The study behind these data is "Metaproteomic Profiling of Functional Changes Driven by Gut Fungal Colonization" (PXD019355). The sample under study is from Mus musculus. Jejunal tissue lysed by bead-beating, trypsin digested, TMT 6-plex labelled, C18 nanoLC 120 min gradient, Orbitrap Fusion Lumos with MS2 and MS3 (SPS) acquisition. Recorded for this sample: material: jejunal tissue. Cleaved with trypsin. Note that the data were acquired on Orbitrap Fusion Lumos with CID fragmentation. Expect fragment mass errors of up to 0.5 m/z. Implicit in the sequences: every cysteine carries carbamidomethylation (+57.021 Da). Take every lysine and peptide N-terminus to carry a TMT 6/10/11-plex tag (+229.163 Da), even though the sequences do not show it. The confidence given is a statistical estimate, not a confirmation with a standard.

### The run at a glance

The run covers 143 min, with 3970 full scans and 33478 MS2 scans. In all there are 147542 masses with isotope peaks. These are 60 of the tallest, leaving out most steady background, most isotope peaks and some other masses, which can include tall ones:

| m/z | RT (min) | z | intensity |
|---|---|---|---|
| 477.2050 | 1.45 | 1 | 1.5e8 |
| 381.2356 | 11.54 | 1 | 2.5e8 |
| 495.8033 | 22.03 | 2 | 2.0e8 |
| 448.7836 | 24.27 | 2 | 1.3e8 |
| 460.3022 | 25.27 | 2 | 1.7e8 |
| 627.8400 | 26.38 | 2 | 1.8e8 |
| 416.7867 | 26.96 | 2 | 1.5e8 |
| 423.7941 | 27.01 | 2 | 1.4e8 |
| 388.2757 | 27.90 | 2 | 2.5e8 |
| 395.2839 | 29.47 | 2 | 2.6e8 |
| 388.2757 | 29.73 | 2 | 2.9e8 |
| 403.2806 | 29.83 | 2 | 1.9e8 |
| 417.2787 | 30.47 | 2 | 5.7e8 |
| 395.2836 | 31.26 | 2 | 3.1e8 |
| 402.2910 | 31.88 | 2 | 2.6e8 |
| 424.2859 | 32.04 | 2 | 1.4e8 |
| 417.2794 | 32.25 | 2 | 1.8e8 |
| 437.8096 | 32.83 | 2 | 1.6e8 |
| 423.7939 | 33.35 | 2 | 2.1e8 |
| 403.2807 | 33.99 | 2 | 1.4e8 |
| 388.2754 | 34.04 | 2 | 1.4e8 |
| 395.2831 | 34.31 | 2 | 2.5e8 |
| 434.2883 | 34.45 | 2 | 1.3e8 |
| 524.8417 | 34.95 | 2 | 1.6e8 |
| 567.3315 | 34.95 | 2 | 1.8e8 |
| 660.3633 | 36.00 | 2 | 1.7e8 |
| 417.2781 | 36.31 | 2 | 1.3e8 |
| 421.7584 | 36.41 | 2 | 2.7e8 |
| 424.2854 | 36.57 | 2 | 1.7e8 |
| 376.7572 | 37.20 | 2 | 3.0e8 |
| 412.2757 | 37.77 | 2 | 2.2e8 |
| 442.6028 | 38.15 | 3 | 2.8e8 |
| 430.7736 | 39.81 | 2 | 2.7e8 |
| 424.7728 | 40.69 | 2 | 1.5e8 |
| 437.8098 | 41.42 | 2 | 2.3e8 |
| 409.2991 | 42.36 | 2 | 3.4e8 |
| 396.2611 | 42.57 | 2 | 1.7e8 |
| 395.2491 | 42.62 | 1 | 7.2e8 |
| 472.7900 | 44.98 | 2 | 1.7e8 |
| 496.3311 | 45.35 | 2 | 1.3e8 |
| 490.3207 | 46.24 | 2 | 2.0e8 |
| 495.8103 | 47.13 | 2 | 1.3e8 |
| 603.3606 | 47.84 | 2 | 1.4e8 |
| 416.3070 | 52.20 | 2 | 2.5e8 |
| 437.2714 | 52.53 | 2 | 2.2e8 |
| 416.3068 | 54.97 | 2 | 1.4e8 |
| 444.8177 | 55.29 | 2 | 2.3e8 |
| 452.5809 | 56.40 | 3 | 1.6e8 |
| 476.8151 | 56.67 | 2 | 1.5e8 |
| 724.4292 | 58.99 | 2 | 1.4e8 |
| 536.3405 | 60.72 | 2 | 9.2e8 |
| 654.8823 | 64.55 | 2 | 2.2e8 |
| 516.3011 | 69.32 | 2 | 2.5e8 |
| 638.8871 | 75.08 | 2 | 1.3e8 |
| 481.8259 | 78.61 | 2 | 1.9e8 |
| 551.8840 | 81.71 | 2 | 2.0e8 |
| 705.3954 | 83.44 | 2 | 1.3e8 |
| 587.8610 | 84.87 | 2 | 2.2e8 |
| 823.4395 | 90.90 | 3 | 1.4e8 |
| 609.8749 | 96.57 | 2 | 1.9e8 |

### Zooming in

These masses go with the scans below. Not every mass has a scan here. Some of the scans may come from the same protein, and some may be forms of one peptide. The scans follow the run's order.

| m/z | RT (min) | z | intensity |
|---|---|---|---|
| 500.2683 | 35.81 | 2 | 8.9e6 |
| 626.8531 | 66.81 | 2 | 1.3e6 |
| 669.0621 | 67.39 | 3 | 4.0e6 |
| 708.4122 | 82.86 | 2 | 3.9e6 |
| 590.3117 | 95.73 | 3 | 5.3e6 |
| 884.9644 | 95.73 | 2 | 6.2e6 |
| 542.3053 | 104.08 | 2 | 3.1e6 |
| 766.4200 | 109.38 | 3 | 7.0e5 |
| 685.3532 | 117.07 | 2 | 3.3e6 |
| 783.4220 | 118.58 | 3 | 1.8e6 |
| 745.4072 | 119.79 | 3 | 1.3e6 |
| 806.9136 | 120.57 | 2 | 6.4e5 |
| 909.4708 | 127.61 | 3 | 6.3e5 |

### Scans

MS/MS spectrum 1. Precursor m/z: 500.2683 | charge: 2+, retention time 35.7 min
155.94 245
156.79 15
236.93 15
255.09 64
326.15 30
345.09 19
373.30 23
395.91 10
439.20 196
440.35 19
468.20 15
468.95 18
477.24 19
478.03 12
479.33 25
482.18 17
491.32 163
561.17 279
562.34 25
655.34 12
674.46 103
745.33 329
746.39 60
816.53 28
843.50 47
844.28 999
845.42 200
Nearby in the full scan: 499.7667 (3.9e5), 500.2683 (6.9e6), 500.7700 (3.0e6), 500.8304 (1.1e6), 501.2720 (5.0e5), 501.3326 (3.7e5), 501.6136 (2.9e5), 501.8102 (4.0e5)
Proposed peptide: DTDIAVH
Assignment confidence: 99%
Labelled peaks: 155.94 is y1, 255.09 is y2, 326.15 is y3, 439.20 is y4, 440.35 is y4 isotope, 491.32 is precursor-H2O++, 561.17 is b3, 562.34 is b3 isotope, 674.46 is b4, 745.33 is b5, 746.39 is b5 isotope, 816.53 is a6, 844.28 is b6, 845.42 is b6 isotope

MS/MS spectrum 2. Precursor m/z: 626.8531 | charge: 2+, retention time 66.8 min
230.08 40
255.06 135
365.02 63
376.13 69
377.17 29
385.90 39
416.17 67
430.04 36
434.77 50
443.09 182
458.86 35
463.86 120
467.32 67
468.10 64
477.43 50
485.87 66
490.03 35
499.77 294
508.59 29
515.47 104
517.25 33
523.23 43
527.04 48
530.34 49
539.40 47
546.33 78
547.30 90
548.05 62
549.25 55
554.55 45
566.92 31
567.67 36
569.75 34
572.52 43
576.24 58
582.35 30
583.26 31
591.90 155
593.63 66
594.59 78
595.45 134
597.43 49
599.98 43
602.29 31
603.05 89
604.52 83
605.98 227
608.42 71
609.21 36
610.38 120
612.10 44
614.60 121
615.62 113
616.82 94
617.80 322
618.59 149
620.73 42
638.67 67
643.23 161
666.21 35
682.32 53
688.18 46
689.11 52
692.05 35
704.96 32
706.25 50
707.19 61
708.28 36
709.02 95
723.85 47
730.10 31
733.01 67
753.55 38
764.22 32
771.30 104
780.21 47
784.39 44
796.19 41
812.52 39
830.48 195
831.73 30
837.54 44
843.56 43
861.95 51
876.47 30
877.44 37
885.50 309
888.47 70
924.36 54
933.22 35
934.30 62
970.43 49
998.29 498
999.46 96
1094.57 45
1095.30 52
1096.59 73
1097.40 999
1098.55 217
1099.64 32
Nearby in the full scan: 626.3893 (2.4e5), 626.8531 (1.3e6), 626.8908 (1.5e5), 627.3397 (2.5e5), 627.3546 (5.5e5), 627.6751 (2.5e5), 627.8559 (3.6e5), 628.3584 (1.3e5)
Proposed peptide: WVQQNIVH
Assignment confidence: 98%
Labelled peaks: 255.06 is y2, 416.17 is b1, 515.47 is b2, 610.38 is y5, 617.80 is precursor-H2O++, 643.23 is b3, 771.30 is b4, 885.50 is b5, 998.29 is b6, 999.46 is b6 isotope, 1097.40 is b7, 1098.55 is b7 isotope

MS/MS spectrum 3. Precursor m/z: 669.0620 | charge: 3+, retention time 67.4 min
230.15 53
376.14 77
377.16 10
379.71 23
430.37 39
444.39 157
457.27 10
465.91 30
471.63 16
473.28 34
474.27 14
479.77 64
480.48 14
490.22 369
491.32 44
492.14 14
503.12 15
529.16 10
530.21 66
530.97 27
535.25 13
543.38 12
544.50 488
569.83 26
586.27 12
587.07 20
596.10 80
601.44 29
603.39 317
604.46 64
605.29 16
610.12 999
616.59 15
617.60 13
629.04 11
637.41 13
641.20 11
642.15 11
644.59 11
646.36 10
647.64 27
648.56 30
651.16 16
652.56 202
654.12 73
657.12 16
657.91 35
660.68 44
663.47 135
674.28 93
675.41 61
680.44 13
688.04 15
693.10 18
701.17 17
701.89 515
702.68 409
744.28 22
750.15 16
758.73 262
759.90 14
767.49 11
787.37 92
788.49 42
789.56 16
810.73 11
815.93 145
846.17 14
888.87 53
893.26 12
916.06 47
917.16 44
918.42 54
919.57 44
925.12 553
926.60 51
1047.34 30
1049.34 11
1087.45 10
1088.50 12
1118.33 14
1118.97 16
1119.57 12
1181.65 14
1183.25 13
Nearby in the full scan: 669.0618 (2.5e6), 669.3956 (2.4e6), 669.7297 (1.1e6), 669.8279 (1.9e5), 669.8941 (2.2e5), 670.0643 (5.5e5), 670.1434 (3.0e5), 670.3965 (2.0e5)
Proposed peptide: GKNEAEMLAINK
Assignment confidence: 99%
Labelled peaks: 376.14 is y1, 377.16 is y1 isotope, 379.71 is b3++, 444.39 is b4++, 479.77 is b5++, 490.22 is y2, 491.32 is y2 isotope, 544.50 is b6++, 603.39 is y3, 604.46 is y3 isotope, 610.12 is b7++, 674.28 is y4, 701.89 is b9++, 758.73 is b10++, 787.37 is y5, 788.49 is y5 isotope, 815.93 is b11++, 918.42 is y6, 1047.34 is y7

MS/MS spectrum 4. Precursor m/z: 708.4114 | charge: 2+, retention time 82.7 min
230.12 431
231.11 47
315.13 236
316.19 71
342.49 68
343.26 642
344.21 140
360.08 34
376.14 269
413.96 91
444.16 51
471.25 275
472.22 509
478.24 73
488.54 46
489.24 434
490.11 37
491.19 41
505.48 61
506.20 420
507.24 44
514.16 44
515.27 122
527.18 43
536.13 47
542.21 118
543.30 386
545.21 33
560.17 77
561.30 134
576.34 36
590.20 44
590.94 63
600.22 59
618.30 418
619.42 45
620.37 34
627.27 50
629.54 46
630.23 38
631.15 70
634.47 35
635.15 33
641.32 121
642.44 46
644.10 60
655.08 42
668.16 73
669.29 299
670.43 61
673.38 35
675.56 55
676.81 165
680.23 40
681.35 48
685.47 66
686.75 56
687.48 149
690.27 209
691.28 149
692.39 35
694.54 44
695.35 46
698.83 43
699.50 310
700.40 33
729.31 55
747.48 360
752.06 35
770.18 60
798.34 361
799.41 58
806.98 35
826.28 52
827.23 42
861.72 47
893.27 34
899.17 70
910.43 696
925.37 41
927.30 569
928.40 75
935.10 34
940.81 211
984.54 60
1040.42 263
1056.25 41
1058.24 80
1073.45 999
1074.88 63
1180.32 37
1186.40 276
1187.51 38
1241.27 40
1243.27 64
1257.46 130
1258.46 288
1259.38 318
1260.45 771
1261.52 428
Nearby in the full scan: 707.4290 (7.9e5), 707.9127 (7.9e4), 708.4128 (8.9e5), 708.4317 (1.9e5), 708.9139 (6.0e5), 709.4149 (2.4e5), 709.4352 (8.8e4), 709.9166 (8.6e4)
Proposed peptide: LYYEELK
Assignment confidence: 99%
Labelled peaks: 315.13 is a1, 343.26 is b1, 376.14 is y1, 471.25 is y2-H2O, 472.22 is y2-NH3, 478.24 is a2, 489.24 is y2, 490.11 is y2 isotope, 506.20 is b2, 507.24 is b2 isotope, 618.30 is y3, 619.42 is y3 isotope, 641.32 is a3, 669.29 is b3, 670.43 is b3 isotope, 699.50 is precursor-H2O++, 729.31 is y4-H2O, 747.48 is y4, 798.34 is b4, 799.41 is b4 isotope, 910.43 is y5, 927.30 is b5, 928.40 is b5 isotope, 1040.42 is b6, 1073.45 is y6

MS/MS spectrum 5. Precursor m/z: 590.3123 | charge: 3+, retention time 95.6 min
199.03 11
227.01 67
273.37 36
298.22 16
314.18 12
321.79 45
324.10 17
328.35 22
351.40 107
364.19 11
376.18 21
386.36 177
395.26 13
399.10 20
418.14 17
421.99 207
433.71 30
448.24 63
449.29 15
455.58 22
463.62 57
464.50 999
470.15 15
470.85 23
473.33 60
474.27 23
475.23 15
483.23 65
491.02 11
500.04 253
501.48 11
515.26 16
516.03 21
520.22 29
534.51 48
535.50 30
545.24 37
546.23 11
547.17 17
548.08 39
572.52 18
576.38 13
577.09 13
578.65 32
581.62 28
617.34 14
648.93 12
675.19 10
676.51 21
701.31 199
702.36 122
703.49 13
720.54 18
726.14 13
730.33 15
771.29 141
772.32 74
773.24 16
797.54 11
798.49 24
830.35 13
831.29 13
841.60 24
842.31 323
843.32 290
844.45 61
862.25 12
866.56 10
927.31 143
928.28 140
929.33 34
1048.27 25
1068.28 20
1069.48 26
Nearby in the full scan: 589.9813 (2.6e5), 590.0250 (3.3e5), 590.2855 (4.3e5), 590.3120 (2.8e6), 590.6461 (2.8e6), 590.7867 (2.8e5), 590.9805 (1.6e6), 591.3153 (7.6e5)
Proposed peptide: FAPPEAPEPWSGVR
Assignment confidence: 99%
Labelled peaks: 351.40 is y6++, 386.36 is b5++, 421.99 is b6++, 448.24 is b2, 449.29 is b2 isotope, 464.50 is y8++, 500.04 is y9++, 545.24 is b3, 546.23 is b3 isotope, 701.31 is y6, 771.29 is b5, 772.32 is b5 isotope, 830.35 is y7, 842.31 is b6, 927.31 is y8

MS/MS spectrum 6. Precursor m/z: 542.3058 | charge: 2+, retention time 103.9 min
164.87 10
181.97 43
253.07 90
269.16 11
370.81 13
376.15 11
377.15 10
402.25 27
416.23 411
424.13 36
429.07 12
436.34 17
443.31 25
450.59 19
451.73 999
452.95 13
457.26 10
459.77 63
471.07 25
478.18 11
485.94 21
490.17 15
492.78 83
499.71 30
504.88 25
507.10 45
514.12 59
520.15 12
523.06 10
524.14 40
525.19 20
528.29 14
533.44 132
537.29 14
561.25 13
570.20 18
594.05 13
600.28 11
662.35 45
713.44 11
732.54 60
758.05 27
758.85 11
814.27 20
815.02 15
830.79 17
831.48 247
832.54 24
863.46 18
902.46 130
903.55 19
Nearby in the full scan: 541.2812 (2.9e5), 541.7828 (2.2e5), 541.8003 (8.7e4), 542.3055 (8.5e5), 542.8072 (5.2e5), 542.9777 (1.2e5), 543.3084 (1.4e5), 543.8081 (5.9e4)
Proposed peptide: FLAGNVAY
Assignment confidence: 99%
Labelled peaks: 181.97 is y1, 253.07 is y2, 533.44 is precursor-H2O++, 732.54 is b5, 831.48 is b6, 832.54 is b6 isotope, 902.46 is b7, 903.55 is b7 isotope

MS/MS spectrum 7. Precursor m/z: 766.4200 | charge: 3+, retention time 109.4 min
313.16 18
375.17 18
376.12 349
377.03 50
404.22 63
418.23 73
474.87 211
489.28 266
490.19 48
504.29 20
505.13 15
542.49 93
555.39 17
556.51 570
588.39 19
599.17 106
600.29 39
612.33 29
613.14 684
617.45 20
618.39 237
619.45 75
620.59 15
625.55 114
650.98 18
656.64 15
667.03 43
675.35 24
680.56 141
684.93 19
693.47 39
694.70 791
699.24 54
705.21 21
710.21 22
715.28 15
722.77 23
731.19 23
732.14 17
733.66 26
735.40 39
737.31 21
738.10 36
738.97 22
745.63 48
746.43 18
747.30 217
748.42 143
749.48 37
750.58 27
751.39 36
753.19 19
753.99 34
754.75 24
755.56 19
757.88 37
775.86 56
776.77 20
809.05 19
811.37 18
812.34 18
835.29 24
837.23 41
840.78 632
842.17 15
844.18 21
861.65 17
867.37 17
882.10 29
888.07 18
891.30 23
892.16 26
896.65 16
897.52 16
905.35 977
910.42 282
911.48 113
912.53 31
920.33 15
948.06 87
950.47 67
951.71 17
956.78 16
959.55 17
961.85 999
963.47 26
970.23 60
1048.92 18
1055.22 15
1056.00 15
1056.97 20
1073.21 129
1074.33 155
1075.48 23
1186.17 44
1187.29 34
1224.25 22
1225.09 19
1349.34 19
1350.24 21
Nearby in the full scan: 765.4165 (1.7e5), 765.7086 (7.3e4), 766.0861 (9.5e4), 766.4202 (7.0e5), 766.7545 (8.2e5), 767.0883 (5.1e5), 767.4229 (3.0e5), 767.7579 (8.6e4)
Against scan 4, this peptide measures about 881.43 Da heavier. Shared peaks include scan 4's y1, y2, y3, y4, y5 and y6.
Proposed peptide: EEHPLLYLYYEELK
Assignment confidence: 99%
Labelled peaks: 376.12 is y1, 377.03 is y1 isotope, 418.23 is b5++, 474.87 is b6++, 489.28 is y2, 490.19 is y2 isotope, 556.51 is b7++, 613.14 is b8++, 618.39 is y3, 619.45 is y3 isotope, 675.35 is y8++, 694.70 is b9++, 747.30 is y4, 775.86 is b10++, 835.29 is b5, 840.78 is b11++, 905.35 is y12++ or b12++, 910.42 is y5, 911.48 is y5 isotope, 961.85 is b13++, 1073.21 is y6

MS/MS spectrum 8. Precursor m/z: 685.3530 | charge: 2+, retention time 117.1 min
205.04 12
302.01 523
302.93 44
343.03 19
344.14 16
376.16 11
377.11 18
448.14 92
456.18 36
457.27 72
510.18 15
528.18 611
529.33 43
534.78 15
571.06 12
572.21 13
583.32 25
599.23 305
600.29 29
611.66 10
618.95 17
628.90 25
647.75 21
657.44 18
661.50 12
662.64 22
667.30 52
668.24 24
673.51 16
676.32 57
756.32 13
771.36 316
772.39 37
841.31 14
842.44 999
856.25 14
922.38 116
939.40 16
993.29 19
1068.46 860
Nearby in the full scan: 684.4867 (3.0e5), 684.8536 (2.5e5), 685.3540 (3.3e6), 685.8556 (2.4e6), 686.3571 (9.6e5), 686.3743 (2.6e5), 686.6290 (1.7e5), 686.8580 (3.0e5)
Relative to scan 5, the neutral mass is about 399.22 Da lighter. The peaks in common include that scan's b2, b5 and b6. Moved by the same mass: scan 5's y6 to 302.01 (y2 here), y8 to 528.18 (y4 here).
Proposed peptide: FAPPEAPEPW
Assignment confidence: 99%
Labelled peaks: 205.04 is y1, 302.01 is y2, 448.14 is b2, 528.18 is y4, 529.33 is y4 isotope, 599.23 is y5, 600.29 is y5 isotope, 676.32 is precursor-H2O++, 771.36 is b5, 772.39 is b5 isotope, 842.44 is b6, 922.38 is y8, 939.40 is b7, 1068.46 is b8

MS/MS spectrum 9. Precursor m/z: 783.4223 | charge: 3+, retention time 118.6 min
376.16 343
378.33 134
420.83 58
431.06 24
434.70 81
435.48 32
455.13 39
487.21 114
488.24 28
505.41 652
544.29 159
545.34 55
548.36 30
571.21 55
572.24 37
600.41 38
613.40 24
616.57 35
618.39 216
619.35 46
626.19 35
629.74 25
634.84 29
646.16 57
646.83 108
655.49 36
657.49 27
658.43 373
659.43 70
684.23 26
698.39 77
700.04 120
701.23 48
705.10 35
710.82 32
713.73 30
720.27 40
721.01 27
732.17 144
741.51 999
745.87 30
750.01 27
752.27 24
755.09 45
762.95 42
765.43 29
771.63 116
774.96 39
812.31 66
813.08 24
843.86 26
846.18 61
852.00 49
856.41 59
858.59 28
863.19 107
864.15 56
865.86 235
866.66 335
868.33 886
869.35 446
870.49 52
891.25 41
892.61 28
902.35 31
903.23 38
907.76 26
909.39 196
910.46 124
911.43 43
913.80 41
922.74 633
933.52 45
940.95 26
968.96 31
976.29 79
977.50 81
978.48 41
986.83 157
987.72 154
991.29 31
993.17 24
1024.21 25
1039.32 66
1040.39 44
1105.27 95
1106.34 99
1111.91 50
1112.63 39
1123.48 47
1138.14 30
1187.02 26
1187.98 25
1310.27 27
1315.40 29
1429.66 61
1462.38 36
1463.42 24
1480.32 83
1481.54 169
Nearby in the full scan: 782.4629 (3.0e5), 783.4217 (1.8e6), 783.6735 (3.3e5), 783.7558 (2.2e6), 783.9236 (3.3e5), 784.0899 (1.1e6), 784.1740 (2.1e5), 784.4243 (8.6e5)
Proposed peptide: NSINPLPGTWEEYLEK
Assignment confidence: 99%
Labelled peaks: 376.16 is y1, 378.33 is b5++, 434.70 is b6++, 487.21 is y2-H2O, 505.41 is y2, 544.29 is b3, 545.34 is b3 isotope, 600.41 is y3-H2O, 618.39 is y3, 619.35 is y3 isotope, 646.83 is b10-H2O++ or b10-NH3++, 658.43 is b4, 659.43 is b4 isotope, 732.17 is y10-H2O++ or y10-NH3++, 865.86 is b13++, 868.33 is b6, 869.35 is b6 isotope, 922.74 is b14++, 986.83 is b15++, 1123.48 is b9

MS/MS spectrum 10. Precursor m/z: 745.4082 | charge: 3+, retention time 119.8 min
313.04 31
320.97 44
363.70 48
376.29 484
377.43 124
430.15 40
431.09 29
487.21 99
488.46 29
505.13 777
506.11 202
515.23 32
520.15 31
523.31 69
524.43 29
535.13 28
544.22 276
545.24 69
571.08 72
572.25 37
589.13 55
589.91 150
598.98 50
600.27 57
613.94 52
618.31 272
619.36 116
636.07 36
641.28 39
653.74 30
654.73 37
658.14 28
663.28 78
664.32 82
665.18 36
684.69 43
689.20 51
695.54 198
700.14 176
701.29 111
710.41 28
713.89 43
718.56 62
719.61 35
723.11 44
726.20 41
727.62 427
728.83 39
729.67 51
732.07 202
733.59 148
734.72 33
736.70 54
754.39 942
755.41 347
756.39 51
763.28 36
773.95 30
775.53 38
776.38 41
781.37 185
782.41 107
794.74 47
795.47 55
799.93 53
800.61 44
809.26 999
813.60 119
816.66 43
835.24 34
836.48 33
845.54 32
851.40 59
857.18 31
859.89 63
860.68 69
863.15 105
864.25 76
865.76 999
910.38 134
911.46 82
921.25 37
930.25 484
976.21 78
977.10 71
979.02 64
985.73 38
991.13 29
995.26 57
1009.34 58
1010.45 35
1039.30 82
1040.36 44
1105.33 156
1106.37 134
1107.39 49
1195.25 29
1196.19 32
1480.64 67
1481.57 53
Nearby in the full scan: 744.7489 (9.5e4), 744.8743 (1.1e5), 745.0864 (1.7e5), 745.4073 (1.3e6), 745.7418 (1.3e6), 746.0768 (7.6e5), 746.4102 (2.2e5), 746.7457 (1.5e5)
Relative to scan 9, the neutral mass is about 114.04 Da lighter. Recurring here: scan 9's y1 and y3. Moved by the same mass, divided by the ion's charge: that scan's b3 to 430.15 (b2 here), b4 to 544.22 (b3 here), b6 to 754.39 (b5 here), b13++ to 809.26 (b12++ here), b14++ to 865.76 (b13++ here).
Proposed peptide: SINPLPGTWEEYLEK
Assignment confidence: 99%
Labelled peaks: 376.29 is y1, 377.43 is y1 isotope, 430.15 is b2, 487.21 is y2-H2O, 505.13 is y2 or b8++, 544.22 is b3, 545.24 is b3 isotope, 600.27 is y3-H2O, 618.31 is y3, 619.36 is y3 isotope, 641.28 is b4, 664.32 is y8++, 727.62 is b11++, 754.39 is b5, 755.41 is b5 isotope, 781.37 is y4, 782.41 is y4 isotope, 809.26 is b12++, 851.40 is b6, 865.76 is b13++, 910.38 is y5, 911.46 is y5 isotope, 930.25 is b14++, 1480.64 is y10, 1481.57 is y10 isotope

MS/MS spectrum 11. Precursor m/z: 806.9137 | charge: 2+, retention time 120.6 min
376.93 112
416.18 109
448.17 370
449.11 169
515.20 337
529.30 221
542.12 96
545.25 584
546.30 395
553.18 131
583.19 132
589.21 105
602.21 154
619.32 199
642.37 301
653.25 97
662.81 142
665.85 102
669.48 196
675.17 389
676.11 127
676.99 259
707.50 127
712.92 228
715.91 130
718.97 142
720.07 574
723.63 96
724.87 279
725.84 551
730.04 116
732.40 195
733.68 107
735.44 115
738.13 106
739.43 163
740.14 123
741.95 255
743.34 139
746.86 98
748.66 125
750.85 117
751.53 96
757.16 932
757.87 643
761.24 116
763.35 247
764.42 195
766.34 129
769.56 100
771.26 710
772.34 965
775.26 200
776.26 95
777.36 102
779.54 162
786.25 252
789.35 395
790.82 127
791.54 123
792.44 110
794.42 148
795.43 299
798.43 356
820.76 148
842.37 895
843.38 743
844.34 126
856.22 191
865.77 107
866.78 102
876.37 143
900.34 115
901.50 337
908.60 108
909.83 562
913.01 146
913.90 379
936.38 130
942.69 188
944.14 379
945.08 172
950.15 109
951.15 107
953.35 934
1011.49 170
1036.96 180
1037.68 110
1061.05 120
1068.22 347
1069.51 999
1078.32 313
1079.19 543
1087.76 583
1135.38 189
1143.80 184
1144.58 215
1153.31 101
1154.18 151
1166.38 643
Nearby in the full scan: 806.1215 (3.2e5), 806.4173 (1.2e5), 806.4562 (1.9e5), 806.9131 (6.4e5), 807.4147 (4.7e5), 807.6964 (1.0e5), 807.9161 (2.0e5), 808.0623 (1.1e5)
Proposed peptide: no peptide assigned

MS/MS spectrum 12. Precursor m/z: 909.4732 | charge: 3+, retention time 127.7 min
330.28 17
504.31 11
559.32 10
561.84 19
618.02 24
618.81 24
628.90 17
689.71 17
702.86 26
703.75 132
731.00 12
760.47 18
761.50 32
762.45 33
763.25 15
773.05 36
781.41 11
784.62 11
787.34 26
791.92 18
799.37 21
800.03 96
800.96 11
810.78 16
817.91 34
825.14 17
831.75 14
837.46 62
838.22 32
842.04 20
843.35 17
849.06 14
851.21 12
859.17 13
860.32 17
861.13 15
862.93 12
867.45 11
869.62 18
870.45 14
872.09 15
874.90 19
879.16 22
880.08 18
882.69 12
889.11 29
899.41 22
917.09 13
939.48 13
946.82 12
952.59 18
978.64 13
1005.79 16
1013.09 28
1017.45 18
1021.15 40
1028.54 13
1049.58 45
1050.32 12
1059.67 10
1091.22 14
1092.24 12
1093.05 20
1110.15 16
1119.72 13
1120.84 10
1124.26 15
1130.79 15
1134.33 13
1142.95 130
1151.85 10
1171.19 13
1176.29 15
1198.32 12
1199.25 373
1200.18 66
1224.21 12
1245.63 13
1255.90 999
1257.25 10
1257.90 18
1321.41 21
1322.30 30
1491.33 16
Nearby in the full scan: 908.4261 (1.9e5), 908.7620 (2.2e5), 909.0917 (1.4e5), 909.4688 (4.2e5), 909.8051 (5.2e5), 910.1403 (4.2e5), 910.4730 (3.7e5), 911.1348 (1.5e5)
Proposed peptide: DFHPVPSIIGINNDEYGWILPT
Assignment confidence: 99%
Labelled peaks: 703.75 is b11++, 800.03 is b19+++, 817.91 is b13++, 1021.15 is b16++, 1049.58 is b17++, 1142.95 is b18++, 1199.25 is b19++, 1255.90 is b20++, 1321.41 is y11

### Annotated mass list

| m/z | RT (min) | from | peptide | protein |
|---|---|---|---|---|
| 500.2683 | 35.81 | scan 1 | DTDIAVH | Ces2e |
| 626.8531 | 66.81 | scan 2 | WVQQNIVH | Ces2e |
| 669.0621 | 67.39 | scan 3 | GKNEAEMLAINK | Ces2e |
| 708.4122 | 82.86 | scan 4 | LYYEELK | Sult1b1 (or a close relative) |
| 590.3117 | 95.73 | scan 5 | FAPPEAPEPWSGVR | Ces2e (or a close relative) |
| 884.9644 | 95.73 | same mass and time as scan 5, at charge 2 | FAPPEAPEPWSGVR | Ces2e (or a close relative) |
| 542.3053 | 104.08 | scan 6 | FLAGNVAY | Sult1b1 |
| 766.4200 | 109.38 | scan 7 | EEHPLLYLYYEELK | Sult1b1 |
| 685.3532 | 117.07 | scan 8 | FAPPEAPEPW | Ces2e (or a close relative) |
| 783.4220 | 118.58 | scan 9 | NSINPLPGTWEEYLEK | Sult1b1 |
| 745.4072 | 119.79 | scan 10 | SINPLPGTWEEYLEK | Sult1b1 |
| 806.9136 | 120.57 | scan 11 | unknown | - |
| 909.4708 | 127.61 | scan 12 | DFHPVPSIIGINNDEYGWILPT | Ces2e |

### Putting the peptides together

- Scans 1, 2, 3, 5, 8 and 12: 6 peptides of Pyrethroid hydrolase Ces2e (Ces2e, Q8BK48). These scans cover residues 50-56, 73-86, 207-214, 294-305 and 331-352 of its 559 residues. 2 of the peptides could also come from a close relative.
- Scans 4, 6, 7, 9 and 10: 5 peptides of Sulfotransferase 1B1 (Sult1b1, Q9QWG7). These scans cover residues 147-170 and 185-198 of its 299 residues. 1 of the peptides could also come from a close relative.